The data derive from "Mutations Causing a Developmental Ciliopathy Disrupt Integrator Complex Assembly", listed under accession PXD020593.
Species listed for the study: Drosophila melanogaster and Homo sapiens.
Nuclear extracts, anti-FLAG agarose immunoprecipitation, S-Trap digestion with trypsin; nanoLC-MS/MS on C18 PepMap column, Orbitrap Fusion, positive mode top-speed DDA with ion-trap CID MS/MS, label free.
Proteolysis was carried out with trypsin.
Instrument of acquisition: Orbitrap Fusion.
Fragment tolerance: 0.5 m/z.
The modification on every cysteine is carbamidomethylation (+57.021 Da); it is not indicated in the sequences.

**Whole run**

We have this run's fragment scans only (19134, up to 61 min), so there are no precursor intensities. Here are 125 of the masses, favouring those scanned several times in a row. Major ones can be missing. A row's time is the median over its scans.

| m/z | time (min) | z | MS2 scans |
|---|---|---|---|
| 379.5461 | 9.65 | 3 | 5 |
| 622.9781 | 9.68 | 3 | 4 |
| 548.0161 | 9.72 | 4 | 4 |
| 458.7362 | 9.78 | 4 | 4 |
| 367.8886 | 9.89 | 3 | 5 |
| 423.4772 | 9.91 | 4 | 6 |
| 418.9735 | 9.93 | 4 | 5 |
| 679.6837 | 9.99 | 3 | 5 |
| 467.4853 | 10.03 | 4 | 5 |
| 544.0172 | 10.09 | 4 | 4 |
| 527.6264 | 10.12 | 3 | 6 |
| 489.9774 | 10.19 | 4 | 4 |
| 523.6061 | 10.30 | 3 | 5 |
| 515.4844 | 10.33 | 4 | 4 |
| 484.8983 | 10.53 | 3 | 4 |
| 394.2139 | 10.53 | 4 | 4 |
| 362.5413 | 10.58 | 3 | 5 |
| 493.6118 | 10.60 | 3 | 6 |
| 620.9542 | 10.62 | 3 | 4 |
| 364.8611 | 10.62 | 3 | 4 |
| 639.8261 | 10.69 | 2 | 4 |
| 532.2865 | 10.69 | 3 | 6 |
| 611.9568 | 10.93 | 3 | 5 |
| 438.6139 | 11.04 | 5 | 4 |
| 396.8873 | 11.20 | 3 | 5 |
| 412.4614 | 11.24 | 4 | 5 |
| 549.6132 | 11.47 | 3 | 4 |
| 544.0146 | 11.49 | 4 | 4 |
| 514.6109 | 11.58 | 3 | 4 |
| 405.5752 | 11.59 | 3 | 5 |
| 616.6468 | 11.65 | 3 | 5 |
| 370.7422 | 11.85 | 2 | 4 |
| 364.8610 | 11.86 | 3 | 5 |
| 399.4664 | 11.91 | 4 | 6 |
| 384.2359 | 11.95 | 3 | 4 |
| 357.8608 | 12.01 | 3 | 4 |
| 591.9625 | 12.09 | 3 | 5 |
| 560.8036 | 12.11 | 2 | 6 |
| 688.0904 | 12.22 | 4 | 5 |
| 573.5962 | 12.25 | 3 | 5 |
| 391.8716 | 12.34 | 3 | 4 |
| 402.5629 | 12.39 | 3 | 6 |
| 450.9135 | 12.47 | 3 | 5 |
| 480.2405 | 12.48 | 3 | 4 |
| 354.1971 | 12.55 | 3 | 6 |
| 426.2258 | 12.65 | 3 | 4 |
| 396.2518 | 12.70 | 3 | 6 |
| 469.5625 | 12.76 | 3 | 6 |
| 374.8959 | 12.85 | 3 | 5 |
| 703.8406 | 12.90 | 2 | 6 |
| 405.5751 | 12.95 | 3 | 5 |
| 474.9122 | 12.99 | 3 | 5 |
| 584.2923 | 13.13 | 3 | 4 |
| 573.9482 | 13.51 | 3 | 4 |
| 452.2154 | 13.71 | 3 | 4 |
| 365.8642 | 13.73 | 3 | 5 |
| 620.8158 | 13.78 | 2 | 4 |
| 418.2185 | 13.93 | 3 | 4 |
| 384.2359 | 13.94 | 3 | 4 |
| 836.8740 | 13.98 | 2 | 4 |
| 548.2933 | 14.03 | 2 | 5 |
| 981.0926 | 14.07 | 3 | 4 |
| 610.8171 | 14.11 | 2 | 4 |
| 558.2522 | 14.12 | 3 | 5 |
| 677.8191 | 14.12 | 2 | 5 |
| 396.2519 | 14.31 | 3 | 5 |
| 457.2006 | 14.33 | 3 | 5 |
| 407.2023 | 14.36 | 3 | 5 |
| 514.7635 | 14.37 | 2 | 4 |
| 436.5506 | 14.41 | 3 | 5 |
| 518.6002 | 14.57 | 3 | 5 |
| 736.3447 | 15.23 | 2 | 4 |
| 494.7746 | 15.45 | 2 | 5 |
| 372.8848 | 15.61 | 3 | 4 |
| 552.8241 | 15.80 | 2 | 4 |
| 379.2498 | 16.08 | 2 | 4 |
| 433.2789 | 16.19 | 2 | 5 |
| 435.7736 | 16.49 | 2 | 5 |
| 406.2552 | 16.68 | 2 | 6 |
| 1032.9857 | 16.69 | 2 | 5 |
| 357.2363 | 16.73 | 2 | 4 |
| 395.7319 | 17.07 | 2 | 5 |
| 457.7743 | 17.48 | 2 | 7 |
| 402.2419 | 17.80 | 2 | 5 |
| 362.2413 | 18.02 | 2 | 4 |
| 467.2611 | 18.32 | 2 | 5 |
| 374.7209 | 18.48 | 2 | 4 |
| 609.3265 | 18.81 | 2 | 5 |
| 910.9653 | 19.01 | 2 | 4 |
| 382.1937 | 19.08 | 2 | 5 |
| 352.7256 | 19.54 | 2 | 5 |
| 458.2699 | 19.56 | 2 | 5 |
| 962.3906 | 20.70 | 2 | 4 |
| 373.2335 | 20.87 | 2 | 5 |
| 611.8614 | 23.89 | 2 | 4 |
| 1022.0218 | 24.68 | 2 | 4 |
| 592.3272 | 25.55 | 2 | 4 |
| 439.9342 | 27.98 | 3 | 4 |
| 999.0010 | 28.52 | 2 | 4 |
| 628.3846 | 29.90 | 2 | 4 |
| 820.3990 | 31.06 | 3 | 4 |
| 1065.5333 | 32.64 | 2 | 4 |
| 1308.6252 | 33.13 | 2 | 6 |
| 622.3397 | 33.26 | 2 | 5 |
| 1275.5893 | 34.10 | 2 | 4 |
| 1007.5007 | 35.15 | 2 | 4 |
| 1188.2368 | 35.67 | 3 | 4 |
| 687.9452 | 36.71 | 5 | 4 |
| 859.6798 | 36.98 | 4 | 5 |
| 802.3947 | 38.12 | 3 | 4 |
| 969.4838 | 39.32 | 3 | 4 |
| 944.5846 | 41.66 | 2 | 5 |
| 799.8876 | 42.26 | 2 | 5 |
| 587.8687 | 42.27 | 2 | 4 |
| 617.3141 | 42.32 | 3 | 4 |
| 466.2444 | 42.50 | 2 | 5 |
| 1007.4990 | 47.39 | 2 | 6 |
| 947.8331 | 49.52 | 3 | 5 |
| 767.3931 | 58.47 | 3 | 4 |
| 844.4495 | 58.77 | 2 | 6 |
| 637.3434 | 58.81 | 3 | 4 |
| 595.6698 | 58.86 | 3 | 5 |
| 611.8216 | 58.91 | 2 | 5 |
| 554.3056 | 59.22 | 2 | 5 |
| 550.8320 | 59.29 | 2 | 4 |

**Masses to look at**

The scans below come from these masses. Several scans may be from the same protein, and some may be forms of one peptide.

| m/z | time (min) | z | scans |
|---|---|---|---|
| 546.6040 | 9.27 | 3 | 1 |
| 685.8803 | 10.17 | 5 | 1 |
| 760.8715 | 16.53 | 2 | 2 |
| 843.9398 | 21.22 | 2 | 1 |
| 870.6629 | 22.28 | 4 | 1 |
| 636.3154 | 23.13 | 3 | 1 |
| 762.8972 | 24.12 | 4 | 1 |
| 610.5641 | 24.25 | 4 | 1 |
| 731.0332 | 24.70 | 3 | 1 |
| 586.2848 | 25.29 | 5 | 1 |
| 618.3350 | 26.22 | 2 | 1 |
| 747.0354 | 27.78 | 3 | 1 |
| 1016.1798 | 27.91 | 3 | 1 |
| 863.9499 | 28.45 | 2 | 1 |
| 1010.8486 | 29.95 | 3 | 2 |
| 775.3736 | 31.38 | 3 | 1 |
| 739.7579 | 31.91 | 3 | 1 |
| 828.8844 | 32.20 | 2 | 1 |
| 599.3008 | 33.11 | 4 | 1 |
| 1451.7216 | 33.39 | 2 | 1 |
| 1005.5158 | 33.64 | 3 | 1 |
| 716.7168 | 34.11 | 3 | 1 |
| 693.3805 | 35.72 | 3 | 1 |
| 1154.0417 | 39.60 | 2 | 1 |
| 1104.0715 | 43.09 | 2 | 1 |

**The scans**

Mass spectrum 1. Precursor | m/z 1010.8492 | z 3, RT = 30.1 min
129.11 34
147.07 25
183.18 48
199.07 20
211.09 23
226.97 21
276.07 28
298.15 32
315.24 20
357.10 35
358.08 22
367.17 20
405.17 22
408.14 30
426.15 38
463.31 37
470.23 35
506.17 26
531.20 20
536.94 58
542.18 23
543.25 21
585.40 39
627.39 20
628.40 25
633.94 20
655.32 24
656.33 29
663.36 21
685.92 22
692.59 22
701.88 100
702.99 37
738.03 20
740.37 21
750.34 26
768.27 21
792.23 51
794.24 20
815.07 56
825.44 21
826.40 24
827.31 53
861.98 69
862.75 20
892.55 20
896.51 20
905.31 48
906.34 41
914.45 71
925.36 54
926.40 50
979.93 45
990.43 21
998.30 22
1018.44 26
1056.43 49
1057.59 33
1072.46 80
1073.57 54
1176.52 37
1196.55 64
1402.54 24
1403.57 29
Fragment matches:
147.07 → y1
276.07 → y2
405.17 → y3
792.23 → y6
905.31 → y7
1018.44 → y8
1176.52 → y10
1402.54 → y12
701.88 → y12^2
979.93 → y17^2
542.18 → b5
655.32 → b6
357.10 → b7^2
826.40 → b8
925.36 → b9
463.31 → b9^2
1072.46 → b10
536.94 → b10^2
585.40 → b11^2
815.07 → b15^2
740.37 → b14-18^2
1073.57 → b10 13C
Best candidate: KATLQIGNVM[Oxidation]PLSQMPEGTIICNLEEK
ID confidence: 75%
Close rivals: KATLQIGNVMPLSQM[Oxidation]PEGTIICNLEEK 20%
Positional isomers that this scan does not fully resolve.

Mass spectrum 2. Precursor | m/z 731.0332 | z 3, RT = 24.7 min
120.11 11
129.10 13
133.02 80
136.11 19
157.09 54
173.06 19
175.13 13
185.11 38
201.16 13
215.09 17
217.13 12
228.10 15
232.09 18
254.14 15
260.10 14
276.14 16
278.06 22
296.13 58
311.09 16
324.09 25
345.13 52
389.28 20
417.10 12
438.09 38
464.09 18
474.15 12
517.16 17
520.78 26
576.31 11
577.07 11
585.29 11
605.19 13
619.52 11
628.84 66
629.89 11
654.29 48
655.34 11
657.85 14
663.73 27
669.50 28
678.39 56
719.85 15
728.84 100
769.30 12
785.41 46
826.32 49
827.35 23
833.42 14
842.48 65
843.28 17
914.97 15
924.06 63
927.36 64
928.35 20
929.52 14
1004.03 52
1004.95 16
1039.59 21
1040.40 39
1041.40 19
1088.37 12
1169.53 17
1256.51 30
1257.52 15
Fragment matches:
175.13 → y1
276.14 → y2
389.28 → y3
517.16 → y4
654.29 → y5
769.30 → y6
826.32 → y7
927.36 → y8
1040.40 → y9
520.78 → y9^2
1169.53 → y10
585.29 → y10^2
1256.51 → y11
628.84 → y11^2
678.39 → y12^2
728.84 → y13^2
785.41 → y14^2
842.48 → y15^2
924.06 → y16^2
1004.03 → y17^2
1039.59 → y18^2
185.11 → b2
345.13 → b3
719.85 → y13-18^2
833.42 → y15-18^2
914.97 → y16-18^2
605.19 → b5-17
157.09 → a2
576.31 → b10^2 or y10-18^2
136.11 → imm(Y)
655.34 → y5 13C
827.35 → y7 13C
928.35 → y8 13C
1041.40 → y9 13C
1257.52 → y11 13C
Best candidate: LACYNLTVSELTGDHQLTR
ID confidence: 99%

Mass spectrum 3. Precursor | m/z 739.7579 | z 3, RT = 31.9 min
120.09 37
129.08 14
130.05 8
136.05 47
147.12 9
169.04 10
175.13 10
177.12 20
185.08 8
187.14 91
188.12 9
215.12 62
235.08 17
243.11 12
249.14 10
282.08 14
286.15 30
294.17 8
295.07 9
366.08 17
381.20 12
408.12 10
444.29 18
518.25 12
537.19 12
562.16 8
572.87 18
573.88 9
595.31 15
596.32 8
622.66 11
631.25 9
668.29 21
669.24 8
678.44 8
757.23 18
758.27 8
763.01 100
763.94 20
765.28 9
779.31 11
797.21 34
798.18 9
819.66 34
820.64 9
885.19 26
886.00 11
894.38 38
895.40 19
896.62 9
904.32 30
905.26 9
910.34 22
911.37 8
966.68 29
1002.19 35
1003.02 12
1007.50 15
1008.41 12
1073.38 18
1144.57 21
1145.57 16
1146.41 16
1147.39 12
Fragment matches:
175.13 → y1
595.31 → y5
894.38 → y8
1007.50 → y9
1144.57 → y10
572.87 → y10^2
622.66 → y11^2
763.01 → y14^2
819.66 → y15^2
885.19 → y16^2
966.68 → y17^2
1002.19 → y18^2
215.12 → b2
286.15 → b3
1073.38 → b10
537.19 → b10^2
562.16 → b5-18
187.14 → a2
136.05 → imm(Y)
596.32 → y5 13C
895.40 → y8 13C
1008.41 → y9 13C
1145.57 → y10 13C
Best candidate: TLAYMLPAIVHIGNQPPIIR
ID confidence: 99%

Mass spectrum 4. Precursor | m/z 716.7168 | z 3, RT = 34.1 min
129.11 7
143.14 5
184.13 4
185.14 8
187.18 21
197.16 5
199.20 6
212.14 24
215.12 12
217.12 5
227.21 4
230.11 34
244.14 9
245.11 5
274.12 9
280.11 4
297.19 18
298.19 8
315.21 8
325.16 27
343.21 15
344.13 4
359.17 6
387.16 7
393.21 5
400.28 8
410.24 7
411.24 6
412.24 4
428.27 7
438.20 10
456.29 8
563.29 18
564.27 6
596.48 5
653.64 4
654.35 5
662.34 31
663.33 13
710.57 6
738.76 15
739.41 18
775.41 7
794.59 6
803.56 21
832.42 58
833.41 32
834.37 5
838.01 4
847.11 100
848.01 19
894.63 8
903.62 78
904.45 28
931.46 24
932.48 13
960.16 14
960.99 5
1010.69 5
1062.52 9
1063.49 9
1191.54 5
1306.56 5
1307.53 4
Fragment matches:
244.14 → y2
400.28 → y3
563.29 → y4
662.34 → y5
775.41 → y6
832.42 → y7
931.46 → y8
1062.52 → y9
1191.54 → y10
596.48 → y10^2
1306.56 → y11
738.76 → y13^2
803.56 → y14^2
847.11 → y15^2
903.62 → y16^2
960.16 → y17^2
1010.69 → y18^2
230.11 → b3
343.21 → b4
456.29 → b5
838.01 → y15-18^2
212.14 → b3-18
325.16 → b4-18
438.20 → b5-18
428.27 → a5
564.27 → y4 13C
663.33 → y5 13C
833.41 → y7 13C
932.48 → y8 13C
1307.53 → y11 13C
Best candidate: GATLLSEGIDEMVGIVYRPK
ID confidence: 99%

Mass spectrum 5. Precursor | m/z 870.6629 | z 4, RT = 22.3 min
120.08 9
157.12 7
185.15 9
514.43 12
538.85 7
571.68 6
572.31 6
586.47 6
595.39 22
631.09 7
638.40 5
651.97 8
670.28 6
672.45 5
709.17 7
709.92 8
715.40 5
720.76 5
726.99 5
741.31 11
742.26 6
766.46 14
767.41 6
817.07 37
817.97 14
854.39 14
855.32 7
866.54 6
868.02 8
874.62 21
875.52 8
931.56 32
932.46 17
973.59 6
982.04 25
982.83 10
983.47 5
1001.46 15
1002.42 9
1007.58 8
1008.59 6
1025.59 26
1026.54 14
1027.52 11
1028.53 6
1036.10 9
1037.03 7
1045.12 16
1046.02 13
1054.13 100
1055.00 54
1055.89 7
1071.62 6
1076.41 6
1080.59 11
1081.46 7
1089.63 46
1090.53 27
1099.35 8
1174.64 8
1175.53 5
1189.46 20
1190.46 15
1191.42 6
Fragment matches:
1027.52 → y9
514.43 → y9^2
571.68 → y10^2
766.46 → y13^2
817.07 → y14^2
874.62 → y15^2
931.56 → y16^2
982.04 → y17^2
1025.59 → y18^2
1054.13 → y19^2
1089.63 → y20^2
1174.64 → y22^2
185.15 → b2
670.28 → b7
741.31 → b8
854.39 → b9
1001.46 → b10
1189.46 → b12
595.39 → b12^2
651.97 → b13^2
1045.12 → y19-18^2
1080.59 → y20-18^2
983.47 → b10-18
120.08 → imm(F)
742.26 → b8 13C
855.32 → b9 13C
1002.42 → b10 13C
1028.53 → y9 13C
1190.46 → b12 13C
Best candidate: IASSSSHAIFMGLAGSTNDTNCDDASVQTRPLR
ID confidence: 99%

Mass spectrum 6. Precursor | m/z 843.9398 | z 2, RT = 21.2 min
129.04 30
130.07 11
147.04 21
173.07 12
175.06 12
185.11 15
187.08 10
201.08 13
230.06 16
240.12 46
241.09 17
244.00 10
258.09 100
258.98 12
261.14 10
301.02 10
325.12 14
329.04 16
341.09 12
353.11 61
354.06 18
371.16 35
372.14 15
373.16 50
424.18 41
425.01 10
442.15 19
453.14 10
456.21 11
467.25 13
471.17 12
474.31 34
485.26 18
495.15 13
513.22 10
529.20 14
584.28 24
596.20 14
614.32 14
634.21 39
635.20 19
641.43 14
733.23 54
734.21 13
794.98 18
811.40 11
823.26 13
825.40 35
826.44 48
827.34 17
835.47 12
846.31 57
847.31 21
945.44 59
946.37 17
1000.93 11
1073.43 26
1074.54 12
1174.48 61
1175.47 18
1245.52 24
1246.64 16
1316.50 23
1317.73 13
Fragment matches:
147.04 → y1
373.16 → y3
474.31 → y4
634.21 → y5
733.23 → y6
846.31 → y7
945.44 → y8
1073.43 → y9
1174.48 → y10
1245.52 → y11
1316.50 → y12
258.09 → b2
371.16 → b3
442.15 → b4
513.22 → b5
614.32 → b6
129.04 → y1-18
456.21 → y4-18
240.12 → b2-18
353.11 → b3-18
495.15 → b5-18
596.20 → b6-18
823.26 → b8-18
230.06 → a2
485.26 → a5
424.18 → b4-18 or y7^2
635.20 → y5 13C
734.21 → y6 13C
847.31 → y7 13C
946.37 → y8 13C
1074.54 → y9 13C
1175.47 → y10 13C
1246.64 → y11 13C
Best candidate: EQIAATQVIVCTPEK
ID confidence: 99%

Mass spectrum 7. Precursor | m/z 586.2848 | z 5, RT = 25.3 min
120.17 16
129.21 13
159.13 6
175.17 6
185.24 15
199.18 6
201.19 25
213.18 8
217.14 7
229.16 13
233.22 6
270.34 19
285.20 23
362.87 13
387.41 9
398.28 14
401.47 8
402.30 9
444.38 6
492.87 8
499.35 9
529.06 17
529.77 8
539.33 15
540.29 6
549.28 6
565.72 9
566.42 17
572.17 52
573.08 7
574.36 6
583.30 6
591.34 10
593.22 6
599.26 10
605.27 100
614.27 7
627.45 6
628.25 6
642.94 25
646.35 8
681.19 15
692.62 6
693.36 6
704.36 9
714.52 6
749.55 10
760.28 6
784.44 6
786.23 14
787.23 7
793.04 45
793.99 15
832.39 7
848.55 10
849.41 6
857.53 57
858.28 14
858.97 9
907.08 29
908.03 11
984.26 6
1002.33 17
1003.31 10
Fragment matches:
175.17 → y1
402.30 → y3
539.33 → y4
362.87 → y6^2
627.45 → y10^2
749.55 → y12^2
793.04 → y13^2
529.06 → y13^3
857.53 → y14^2
572.17 → y14^3
605.27 → y15^3
642.94 → y16^3
681.19 → y17^3
285.20 → b2
398.28 → b3
499.35 → b4
614.27 → b5
786.23 → b7
444.38 → b8^2
1002.33 → b9
848.55 → y14-18^2
907.08 → y15^2 or b16-18^2
120.17 → imm(F)
540.29 → y4 13C
787.23 → b7 13C
1003.31 → b9 13C
Best candidate: FHLTDGDTDIVESLMRDEEGKHNLR
ID confidence: 99%

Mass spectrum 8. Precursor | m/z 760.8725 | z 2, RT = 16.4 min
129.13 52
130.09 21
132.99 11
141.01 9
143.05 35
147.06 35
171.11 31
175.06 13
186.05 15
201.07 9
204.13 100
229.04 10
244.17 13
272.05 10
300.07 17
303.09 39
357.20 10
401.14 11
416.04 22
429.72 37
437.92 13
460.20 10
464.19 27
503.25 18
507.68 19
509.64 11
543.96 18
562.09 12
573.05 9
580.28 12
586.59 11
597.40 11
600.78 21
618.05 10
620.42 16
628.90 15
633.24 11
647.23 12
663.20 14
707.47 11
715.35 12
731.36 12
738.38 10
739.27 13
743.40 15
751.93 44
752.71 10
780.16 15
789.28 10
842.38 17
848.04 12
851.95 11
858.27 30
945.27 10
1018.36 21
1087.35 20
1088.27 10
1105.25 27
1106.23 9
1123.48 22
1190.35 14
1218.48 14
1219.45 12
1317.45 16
Fragment matches:
147.06 → y1
204.13 → y2
303.09 → y3
416.04 → y4
503.25 → y5
663.20 → y6
272.05 → b2
401.14 → b3
573.05 → b5
858.27 → b8
429.72 → b8^2
1018.36 → b9
1105.25 → b10
1218.48 → b11
1317.45 → b12
186.05 → y2-18
1087.35 → b10-18
129.13 → a1
244.17 → a2
751.93 → precursor-18^2
1088.27 → b10-18 13C
1106.23 → b10 13C
1219.45 → b11 13C
Best candidate: RDEATGEVCSLVGK
ID confidence: 99%

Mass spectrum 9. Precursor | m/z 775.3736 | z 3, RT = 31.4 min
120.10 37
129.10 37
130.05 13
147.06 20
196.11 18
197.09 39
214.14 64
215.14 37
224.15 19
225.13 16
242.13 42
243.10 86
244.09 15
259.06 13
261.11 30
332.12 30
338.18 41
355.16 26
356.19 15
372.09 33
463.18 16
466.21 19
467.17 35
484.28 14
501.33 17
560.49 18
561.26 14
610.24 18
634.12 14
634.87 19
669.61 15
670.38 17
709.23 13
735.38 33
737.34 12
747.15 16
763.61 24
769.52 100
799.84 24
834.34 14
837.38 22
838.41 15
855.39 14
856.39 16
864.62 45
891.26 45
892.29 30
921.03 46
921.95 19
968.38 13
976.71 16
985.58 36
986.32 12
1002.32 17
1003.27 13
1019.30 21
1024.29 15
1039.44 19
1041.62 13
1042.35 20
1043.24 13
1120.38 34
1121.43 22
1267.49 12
Fragment matches:
147.06 → y1
261.11 → y2
332.12 → y3
463.18 → y4
610.24 → y5
834.34 → y7
891.26 → y8
1019.30 → y9
1120.38 → y10
1267.49 → y11
634.12 → y11^2
669.61 → y12^2
735.38 → y13^2
799.84 → y14^2
864.62 → y15^2
921.03 → y16^2
985.58 → y17^2
1042.35 → y18^2
242.13 → b2
355.16 → b3
484.28 → b4
855.39 → b7
986.32 → b8
129.10 → y1-18
243.10 → y2-18
224.15 → b2-18
338.18 → b3-17
466.21 → b4-18
467.17 → b4-17
837.38 → b7-18
968.38 → b8-18
1039.44 → b9-18
214.14 → a2
769.52 → precursor-18^3
120.10 → imm(F)
838.41 → b7-18 13C
892.29 → y8 13C
1121.43 → y10 13C
Best candidate: QLLELEEMAFTQGSHFMANK
ID confidence: 99%

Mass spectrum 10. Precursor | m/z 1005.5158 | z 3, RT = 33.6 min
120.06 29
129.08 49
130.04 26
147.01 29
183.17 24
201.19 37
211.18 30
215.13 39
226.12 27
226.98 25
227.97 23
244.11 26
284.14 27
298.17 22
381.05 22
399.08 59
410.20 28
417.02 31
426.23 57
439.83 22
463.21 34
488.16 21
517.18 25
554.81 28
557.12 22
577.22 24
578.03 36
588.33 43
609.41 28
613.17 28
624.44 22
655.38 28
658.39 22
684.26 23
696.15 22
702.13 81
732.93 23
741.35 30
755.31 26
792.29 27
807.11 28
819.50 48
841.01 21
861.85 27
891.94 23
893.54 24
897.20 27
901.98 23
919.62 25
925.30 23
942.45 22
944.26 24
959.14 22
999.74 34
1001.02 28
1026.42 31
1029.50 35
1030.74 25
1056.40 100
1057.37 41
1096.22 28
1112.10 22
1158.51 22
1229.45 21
Fragment matches:
147.01 → y1
792.29 → y6
655.38 → b6
925.30 → b9
463.21 → b9^2
1056.40 → b10
577.22 → b11^2
741.35 → b14^2
807.11 → b15^2
1112.10 → b21^2
129.08 → y1-18
1158.51 → y10-18
284.14 → b3-17
999.74 → precursor-18^3
1057.37 → b10 13C
Best candidate: KATLQIGNVMPLSQMPEGTIICNLEEK
ID confidence: 90%

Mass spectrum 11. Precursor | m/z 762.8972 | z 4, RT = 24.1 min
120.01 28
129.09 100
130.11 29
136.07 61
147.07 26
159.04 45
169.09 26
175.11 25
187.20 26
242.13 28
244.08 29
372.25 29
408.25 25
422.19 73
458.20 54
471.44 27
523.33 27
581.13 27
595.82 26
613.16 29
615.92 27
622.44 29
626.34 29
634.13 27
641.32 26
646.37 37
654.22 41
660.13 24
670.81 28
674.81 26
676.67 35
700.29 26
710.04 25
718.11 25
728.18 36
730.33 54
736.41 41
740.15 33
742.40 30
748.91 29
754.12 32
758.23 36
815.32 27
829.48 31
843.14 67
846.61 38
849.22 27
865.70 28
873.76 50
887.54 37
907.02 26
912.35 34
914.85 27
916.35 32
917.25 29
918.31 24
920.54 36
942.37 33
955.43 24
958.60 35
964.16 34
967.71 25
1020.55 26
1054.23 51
Fragment matches:
147.07 → y1
458.20 → y4
849.22 → y15^2
670.81 → y18^3
1054.23 → y19^2
955.43 → y25^3
175.11 → b3^2
843.14 → b7
422.19 → b7^2
942.37 → b8
660.13 → b18^3
129.09 → y1-18
244.08 → y2-18
169.09 → b2-17
120.01 → imm(F)
136.07 → imm(Y)
Best candidate: KGYEEVHVPALKPVPFDANEELQPVDK
ID confidence: 90%

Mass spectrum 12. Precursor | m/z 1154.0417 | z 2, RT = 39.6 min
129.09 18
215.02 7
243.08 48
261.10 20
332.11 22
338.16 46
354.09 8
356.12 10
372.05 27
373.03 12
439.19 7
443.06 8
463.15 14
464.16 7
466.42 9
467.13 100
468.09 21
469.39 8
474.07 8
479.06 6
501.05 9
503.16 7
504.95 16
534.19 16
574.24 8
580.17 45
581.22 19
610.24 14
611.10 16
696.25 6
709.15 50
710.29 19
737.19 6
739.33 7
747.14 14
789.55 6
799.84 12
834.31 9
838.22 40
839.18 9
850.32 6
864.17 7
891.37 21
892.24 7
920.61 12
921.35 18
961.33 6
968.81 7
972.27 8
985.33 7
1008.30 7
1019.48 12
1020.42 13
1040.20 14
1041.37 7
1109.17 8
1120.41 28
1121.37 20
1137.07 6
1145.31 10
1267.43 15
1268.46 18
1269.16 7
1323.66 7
Compared with scan 9, the neutral mass is about 17.03 Da lighter. The peaks in common include scan 9's y7, y8, y9, y10, y11, y14^2, y15^2 and y17^2. Shifted by that mass: scan 9's b3 to 338.16, b4 to 467.13, b7 to 838.22.
Fragment matches:
261.10 → y2
332.11 → y3
463.15 → y4
610.24 → y5
747.14 → y6
834.31 → y7
891.37 → y8
1019.48 → y9
1120.41 → y10
1267.43 → y11
799.84 → y14^2
864.17 → y15^2
985.33 → y17^2
338.16 → b3
467.13 → b4
580.17 → b5
709.15 → b6
838.22 → b7
1040.20 → b9
129.09 → y1-18
243.08 → y2-18
439.19 → a4
468.09 → b4 13C
581.22 → b5 13C
710.29 → b6 13C
839.18 → b7 13C
892.24 → y8 13C
1041.37 → b9 13C
1121.37 → y10 13C
Best candidate: [Gln->pyro-Glu]-QLLELEEMAFTQGSHFMANK
ID confidence: 99%

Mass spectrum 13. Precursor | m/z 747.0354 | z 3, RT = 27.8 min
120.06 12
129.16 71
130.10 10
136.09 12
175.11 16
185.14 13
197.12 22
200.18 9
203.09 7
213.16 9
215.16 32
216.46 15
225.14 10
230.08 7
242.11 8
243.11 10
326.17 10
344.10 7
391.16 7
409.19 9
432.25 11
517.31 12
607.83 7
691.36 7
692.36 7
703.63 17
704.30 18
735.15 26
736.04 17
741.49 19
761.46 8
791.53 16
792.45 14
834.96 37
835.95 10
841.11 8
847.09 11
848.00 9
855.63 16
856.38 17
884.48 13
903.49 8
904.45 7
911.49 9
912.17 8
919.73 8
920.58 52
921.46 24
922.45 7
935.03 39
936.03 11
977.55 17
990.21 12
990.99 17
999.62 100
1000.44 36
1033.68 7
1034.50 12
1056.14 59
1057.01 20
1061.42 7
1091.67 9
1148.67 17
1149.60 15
Fragment matches:
175.11 → y1
791.53 → y6
920.58 → y7
1033.68 → y8
704.30 → y11^2
761.46 → y12^2
834.96 → y13^2
884.48 → y14^2
935.03 → y15^2
999.62 → y16^2
1056.14 → y17^2
242.11 → b2
847.09 → b14^2
903.49 → y7-17
432.25 → y3 or y10^3
741.49 → precursor-18^3
120.06 → imm(F)
921.46 → y7 13C
Best candidate: KIETVFDIMELEDEDRTR
ID confidence: 99%

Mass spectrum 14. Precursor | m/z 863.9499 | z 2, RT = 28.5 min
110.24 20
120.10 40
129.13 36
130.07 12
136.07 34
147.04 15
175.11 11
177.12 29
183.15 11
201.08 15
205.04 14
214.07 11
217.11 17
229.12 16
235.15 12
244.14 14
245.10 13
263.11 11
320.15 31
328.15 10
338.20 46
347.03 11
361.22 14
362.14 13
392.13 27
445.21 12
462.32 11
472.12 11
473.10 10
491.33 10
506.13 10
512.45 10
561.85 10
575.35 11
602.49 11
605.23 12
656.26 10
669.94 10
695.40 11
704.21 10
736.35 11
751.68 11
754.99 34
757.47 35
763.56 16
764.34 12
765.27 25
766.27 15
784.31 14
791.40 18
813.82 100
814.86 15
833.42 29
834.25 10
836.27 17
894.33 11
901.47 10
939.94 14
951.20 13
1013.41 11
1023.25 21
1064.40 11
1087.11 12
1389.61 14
Fragment matches:
175.11 → y1
602.49 → y4
765.27 → y5
836.27 → y6
951.20 → y7
1064.40 → y8
1389.61 → y11
695.40 → y11^2
201.08 → b2
338.20 → b3
754.99 → y12-18^2
183.15 → b2-18
320.15 → b3-18
110.24 → imm(H)
136.07 → imm(Y)
766.27 → y5 13C
Best candidate: SLHPLDIDAYWLQR
ID confidence: 99%

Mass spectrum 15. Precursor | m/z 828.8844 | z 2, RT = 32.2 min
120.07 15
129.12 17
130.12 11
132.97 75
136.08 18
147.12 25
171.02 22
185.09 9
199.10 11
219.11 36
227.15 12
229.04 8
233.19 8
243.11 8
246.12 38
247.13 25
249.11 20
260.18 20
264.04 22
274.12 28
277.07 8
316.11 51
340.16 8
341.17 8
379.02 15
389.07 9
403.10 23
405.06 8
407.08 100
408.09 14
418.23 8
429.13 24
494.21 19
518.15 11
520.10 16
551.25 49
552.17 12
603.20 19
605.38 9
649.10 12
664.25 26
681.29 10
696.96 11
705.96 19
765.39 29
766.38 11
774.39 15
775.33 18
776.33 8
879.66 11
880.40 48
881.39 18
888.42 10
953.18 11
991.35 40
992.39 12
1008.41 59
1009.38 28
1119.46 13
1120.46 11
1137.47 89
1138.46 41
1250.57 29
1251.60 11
Fragment matches:
147.12 → y1
260.18 → y2
494.21 → y4
551.25 → y5
664.25 → y6
765.39 → y7
880.40 → y8
1008.41 → y9
1137.47 → y10
1250.57 → y11
705.96 → y12^2
407.08 → b3
520.10 → b4
649.10 → b5
129.12 → y1-18
243.11 → y2-17
1119.46 → y10-18
229.04 → b2-18
389.07 → b3-18
219.11 → a2
379.02 → a3
120.07 → imm(F)
408.09 → b3 13C
552.17 → y5 13C
766.38 → y7 13C
881.39 → y8 13C
1009.38 → y9 13C
1138.46 → y10 13C
1251.60 → y11 13C
Best candidate: DMCLEQDTLGSFLK
ID confidence: 99%

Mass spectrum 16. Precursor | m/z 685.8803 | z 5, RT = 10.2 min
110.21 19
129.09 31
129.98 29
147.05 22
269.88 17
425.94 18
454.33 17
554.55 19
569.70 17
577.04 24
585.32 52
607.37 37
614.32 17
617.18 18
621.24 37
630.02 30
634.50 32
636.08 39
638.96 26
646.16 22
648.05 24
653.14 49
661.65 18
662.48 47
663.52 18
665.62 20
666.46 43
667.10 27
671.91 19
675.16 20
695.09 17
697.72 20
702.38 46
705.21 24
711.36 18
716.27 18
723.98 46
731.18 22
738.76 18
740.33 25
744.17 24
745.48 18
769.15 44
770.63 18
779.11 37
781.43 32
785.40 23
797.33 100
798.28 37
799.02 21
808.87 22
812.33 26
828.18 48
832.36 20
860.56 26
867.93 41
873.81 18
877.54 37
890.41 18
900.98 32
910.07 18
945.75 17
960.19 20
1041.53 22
Fragment matches: none
Best candidate: unassigned

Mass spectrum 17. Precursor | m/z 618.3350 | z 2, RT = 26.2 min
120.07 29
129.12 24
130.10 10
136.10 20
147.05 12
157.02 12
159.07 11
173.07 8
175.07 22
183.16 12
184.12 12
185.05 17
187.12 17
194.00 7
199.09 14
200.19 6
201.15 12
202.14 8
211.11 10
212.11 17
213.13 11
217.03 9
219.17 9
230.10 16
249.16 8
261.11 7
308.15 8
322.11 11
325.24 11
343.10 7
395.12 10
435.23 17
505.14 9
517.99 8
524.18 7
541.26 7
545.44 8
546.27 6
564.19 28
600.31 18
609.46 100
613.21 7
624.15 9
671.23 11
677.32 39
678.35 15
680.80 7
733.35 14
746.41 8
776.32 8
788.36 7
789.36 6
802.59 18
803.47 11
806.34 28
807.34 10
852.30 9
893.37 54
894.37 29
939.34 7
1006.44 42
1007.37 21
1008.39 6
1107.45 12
Fragment matches:
175.07 → y1
322.11 → y2
435.23 → y3
564.19 → y4
677.32 → y5
806.34 → y6
893.37 → y7
1006.44 → y8
1107.45 → y9
230.10 → b2
343.10 → b3
157.02 → y1-18
788.36 → y6-18
212.11 → b2-18
541.26 → b5-18
609.46 → precursor-18^2
120.07 → imm(F)
678.35 → y5 13C
807.34 → y6 13C
894.37 → y7 13C
1007.37 → y8 13C
Best candidate: QTLSEIELFR
ID confidence: 99%

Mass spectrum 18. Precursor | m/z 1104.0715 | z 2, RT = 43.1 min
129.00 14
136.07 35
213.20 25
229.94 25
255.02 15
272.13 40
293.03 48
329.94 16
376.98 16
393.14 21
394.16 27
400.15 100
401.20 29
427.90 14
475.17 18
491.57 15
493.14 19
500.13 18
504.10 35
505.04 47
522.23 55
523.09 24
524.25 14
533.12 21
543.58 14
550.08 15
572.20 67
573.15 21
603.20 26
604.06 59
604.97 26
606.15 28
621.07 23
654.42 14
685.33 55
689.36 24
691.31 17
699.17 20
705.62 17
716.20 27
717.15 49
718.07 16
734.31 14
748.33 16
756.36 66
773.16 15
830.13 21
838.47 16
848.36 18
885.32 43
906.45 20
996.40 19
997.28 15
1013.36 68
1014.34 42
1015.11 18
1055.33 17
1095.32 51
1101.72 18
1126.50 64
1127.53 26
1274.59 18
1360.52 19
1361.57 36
Fragment matches:
272.13 → y2
400.15 → y3
572.20 → y5
685.33 → y6
756.36 → y7
885.32 → y8
1013.36 → y9
1126.50 → y10
1360.52 → y12
229.94 → b2
393.14 → b3
522.23 → b4
621.07 → b5
734.31 → b6
255.02 → y2-17
996.40 → y9-17
504.10 → b4-18
505.04 → b4-17
603.20 → b5-18
716.20 → b6-18
906.45 → a8
1095.32 → precursor-18^2
136.07 → imm(Y)
401.20 → y3 13C
523.09 → b4 13C
573.15 → y5 13C
997.28 → y9-17 13C
1014.34 → y9 13C
1127.53 → y10 13C
Best candidate: QTYEVLLSFIQEALGDQPR
ID confidence: 99%

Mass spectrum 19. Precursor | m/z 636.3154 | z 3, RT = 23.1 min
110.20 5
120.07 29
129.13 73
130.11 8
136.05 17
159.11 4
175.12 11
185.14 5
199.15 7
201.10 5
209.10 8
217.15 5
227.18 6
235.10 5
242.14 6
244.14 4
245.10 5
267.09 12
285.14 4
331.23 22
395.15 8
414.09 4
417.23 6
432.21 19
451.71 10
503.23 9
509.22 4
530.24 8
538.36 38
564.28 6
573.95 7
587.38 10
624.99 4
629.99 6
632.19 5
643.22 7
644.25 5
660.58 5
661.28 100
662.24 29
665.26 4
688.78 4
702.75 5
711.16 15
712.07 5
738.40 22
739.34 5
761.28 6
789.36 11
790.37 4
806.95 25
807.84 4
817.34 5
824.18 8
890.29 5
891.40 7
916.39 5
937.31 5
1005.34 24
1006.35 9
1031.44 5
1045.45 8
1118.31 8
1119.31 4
Fragment matches:
175.12 → y1
417.23 → y3
209.10 → y3^2
564.28 → y4
661.28 → y5
331.23 → y5^2
789.36 → y6
395.15 → y6^2
451.71 → y7^2
509.22 → y8^2
573.95 → y9^2
702.75 → y11^2
738.40 → y12^2
806.95 → y13^2
538.36 → y13^3
587.38 → y14^3
432.21 → b3
503.23 → b4
632.19 → b5
761.28 → b6
890.29 → b7
1005.34 → b8
1118.31 → b9
643.22 → y5-18
414.09 → b3-18
267.09 → a2
120.07 → imm(F)
662.24 → y5 13C
790.37 → y6 13C
1006.35 → b8 13C
1119.31 → b9 13C
Best candidate: FFHAEEEDIKPFLER
ID confidence: 99%

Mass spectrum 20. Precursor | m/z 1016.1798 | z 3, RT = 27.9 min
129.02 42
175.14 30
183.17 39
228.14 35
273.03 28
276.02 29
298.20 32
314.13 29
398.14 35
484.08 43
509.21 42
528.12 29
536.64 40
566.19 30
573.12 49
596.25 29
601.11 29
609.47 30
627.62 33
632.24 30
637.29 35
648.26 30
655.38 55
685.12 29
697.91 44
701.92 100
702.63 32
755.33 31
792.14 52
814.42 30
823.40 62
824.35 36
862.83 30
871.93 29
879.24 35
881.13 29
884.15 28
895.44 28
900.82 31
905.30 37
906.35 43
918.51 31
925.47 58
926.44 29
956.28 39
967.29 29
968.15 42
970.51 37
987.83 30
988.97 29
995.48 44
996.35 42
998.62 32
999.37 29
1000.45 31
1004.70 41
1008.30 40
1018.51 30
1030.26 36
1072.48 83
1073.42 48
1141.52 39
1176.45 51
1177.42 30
Against scan 10, the neutral mass is about 31.99 Da heavier. Recurring here: that scan's b6, b9 and y6. Moved by the same mass, divided by the ion's charge: that scan's b15^2 to 823.40.
Fragment matches:
276.02 → y2
632.24 → y5
792.14 → y6
905.30 → y7
1018.51 → y8
1176.45 → y10
701.92 → y12^2
987.83 → y17^2
655.38 → b6
925.47 → b9
1072.48 → b10
536.64 → b10^2
685.12 → b13^2
823.40 → b15^2
871.93 → b16^2
129.02 → y1-18
637.29 → b6-18
273.03 → a3
926.44 → b9 13C
1073.42 → b10 13C
1177.42 → y10 13C
Best candidate: KATLQIGNVM[Oxidation]PLSQM[Oxidation]PEGTIICNLEEK
ID confidence: 90%

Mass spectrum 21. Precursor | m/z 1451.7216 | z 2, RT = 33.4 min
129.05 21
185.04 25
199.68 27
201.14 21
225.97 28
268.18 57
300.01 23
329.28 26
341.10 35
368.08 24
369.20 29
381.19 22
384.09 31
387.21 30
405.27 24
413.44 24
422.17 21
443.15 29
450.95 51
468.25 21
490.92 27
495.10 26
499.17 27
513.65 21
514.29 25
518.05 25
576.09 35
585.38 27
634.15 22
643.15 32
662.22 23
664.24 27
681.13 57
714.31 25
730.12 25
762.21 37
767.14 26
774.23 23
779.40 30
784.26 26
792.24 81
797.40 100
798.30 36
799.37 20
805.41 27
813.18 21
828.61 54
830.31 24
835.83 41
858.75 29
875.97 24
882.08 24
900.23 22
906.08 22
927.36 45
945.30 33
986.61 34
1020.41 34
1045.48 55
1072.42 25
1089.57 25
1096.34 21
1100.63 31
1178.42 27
Fragment matches:
405.27 → y3
518.05 → y4
792.24 → y6
797.40 → b8
129.05 → y1-18
268.18 → b3-18
779.40 → b8-18
798.30 → b8 13C
Best candidate: ATLQIGNVMPLSQM[Oxidation]PEGTIICNLEEK
ID confidence: 35%
Close rivals: ATLQIGNVM[Oxidation]PLSQMPEGTIICNLEEK 25%
Positional isomers that this scan does not fully resolve.

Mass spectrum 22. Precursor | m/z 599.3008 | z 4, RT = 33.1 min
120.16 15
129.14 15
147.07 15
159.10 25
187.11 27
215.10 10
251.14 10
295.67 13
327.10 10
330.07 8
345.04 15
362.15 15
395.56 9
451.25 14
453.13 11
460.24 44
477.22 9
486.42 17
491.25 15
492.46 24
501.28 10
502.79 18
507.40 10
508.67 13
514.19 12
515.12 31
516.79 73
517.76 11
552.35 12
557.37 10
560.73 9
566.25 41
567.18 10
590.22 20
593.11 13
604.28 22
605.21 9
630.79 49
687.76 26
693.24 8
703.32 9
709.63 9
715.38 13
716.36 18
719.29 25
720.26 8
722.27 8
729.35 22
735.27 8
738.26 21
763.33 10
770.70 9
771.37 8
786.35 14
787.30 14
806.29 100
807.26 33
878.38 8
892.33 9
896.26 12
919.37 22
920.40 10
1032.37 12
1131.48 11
Fragment matches:
147.07 → y1
362.15 → y3
491.25 → y4
604.28 → y5
719.29 → y6
806.29 → y7
251.14 → b2
453.13 → b4
590.22 → b5
295.67 → b5^2
703.32 → b6
1032.37 → b9
516.79 → b9^2
1131.48 → b10
566.25 → b10^2
630.79 → b11^2
687.76 → b12^2
557.37 → b10-18^2
460.24 → b8^2 or y8^2
729.35 → b13-18^2 or y13-18^2
738.26 → y13^2 or b13^2
919.37 → b8 or y8
605.21 → y5 13C
720.26 → y6 13C
807.26 → y7 13C
Best candidate: HLSDHLSELVENTLSDLEQSK
ID confidence: 99%

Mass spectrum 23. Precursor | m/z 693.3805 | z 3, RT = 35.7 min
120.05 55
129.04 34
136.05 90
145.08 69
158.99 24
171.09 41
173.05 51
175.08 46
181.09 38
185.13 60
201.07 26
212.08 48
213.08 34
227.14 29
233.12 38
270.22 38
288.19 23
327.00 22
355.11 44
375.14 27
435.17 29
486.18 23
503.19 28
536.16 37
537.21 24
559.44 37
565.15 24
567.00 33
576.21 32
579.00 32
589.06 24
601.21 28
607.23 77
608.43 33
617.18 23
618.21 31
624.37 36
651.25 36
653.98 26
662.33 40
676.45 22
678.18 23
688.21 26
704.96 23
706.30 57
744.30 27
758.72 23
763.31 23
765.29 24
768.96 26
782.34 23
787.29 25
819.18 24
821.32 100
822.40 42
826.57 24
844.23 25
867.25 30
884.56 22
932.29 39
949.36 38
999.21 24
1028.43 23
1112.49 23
Fragment matches:
175.08 → y1
288.19 → y2
435.17 → y3
536.16 → y4
607.23 → y5
706.30 → y6
821.32 → y7
949.36 → y8
1112.49 → y9
662.33 → y11^2
565.15 → b11^2
688.21 → y6-18
185.13 → a2
120.05 → imm(F)
136.05 → imm(Y)
608.43 → y5 13C
Best candidate: LVGLSATLPNYQDVATFLR
ID confidence: 99%

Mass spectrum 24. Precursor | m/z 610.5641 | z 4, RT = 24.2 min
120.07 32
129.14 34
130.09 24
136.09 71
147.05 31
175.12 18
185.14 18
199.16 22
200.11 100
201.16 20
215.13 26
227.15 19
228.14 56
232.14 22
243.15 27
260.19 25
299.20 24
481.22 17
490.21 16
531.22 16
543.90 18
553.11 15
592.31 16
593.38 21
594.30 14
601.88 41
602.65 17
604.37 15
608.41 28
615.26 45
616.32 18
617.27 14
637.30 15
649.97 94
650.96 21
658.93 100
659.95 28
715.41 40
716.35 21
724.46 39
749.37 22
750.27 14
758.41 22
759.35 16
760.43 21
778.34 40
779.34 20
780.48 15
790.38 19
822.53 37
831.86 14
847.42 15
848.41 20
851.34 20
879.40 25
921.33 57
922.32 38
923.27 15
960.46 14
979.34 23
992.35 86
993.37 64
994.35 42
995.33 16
Fragment matches:
147.05 → y1
260.19 → y2
615.26 → y5
778.34 → y6
879.40 → y7
992.35 → y8
185.14 → b2
848.41 → b7
543.90 → b9^2
608.41 → b10^2
658.93 → b11^2
724.46 → b12^2
831.86 → b14^2
649.97 → b11-18^2
715.41 → b12-18^2
822.53 → b14-18^2
136.09 → imm(Y)
616.32 → y5 13C
779.34 → y6 13C
993.37 → y8 13C
Best candidate: IASHYYLTHETMLTYNQLLK
ID confidence: 99%

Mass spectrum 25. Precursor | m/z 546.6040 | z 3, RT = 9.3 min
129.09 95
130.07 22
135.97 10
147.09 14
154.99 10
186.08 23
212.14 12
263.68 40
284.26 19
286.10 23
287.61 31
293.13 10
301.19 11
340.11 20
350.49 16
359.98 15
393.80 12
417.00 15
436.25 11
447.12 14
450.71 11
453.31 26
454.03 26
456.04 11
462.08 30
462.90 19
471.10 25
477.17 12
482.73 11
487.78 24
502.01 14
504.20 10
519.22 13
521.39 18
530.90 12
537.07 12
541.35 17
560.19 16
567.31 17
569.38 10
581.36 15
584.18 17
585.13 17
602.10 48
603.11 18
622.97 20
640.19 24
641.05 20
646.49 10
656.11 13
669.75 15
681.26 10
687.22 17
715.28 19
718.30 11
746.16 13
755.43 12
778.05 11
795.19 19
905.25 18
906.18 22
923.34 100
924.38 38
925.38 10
Fragment matches:
147.09 → y1
447.12 → y3
923.34 → y7
462.08 → y7^2
186.08 → b2
471.10 → b5
602.10 → b6
715.28 → b7
129.09 → y1-18
340.11 → b4-17
585.13 → b6-17
135.97 → imm(Y)
603.11 → b6 13C
924.38 → y7 13C
Best candidate: GKGNNMIPNQHYHK
ID confidence: 99%

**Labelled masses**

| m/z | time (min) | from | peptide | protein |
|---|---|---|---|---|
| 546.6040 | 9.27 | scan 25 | GKGNNMIPNQHYHK | RpL13 |
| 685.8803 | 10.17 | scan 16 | no label | - |
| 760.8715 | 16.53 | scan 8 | RDEATGEVCSLVGK | Brr2 |
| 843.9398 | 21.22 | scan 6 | EQIAATQVIVCTPEK | Brr2 |
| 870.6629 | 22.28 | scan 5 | IASSSSHAIFMGLAGSTNDTNCDDASVQTRPLR | nito |
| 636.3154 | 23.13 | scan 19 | FFHAEEEDIKPFLER | Brr2 |
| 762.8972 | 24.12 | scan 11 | KGYEEVHVPALKPVPFDANEELQPVDK | Brr2 |
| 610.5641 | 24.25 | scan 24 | IASHYYLTHETMLTYNQLLK | Brr2 |
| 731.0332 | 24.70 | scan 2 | LACYNLTVSELTGDHQLTR | Brr2 |
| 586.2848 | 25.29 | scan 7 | FHLTDGDTDIVESLMRDEEGKHNLR | nito |
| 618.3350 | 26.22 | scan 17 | QTLSEIELFR | Brr2 |
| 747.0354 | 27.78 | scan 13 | KIETVFDIMELEDEDRTR | Brr2 |
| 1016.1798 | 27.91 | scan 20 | KATLQIGNVM[Oxidation]PLSQM[Oxidation]PEGTIICNLEEK | RpL8 |
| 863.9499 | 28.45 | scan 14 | SLHPLDIDAYWLQR | Brr2 |
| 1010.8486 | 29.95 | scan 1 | KATLQIGNVM[Oxidation]PLSQMPEGTIICNLEEK (site uncertain) | RpL8 |
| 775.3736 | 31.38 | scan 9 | QLLELEEMAFTQGSHFMANK | Brr2 |
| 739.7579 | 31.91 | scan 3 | TLAYMLPAIVHIGNQPPIIR | mahe |
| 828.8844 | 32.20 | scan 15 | DMCLEQDTLGSFLK | Brr2 |
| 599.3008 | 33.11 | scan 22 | HLSDHLSELVENTLSDLEQSK | Brr2 |
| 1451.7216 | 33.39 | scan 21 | ATLQIGNVMPLSQM[Oxidation]PEGTIICNLEEK (only a guess) | RpL8, if the peptide is right |
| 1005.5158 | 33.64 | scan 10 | KATLQIGNVMPLSQMPEGTIICNLEEK | RpL8 |
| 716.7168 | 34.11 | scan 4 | GATLLSEGIDEMVGIVYRPK | Brr2 |
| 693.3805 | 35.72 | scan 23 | LVGLSATLPNYQDVATFLR | Brr2 |
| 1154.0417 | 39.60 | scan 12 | [Gln->pyro-Glu]-QLLELEEMAFTQGSHFMANK | Brr2 |
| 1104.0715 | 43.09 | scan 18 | QTYEVLLSFIQEALGDQPR | Brr2 |

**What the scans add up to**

- Scans 2, 4, 6, 8, 9, 11, 12, 13, 14, 15, 17, 18, 19, 22, 23 and 24: 15 peptides of U5 small nuclear ribonucleoprotein 200 kDa helicase (Brr2, Q9VUV9). These scans cover residues 33-46, 86-105, 111-129, 262-275, 407-426, 440-466, 559-592, 648-666, 740-753, 987-1016, 1588-1602, 1779-1799 and 1982-1999 of its 2142 residues.
- Scans 5 and 7: 2 peptides of RNA-binding protein spenito (nito, Q7KMJ6). These scans cover residues 650-674 and 693-725 of its 793 residues.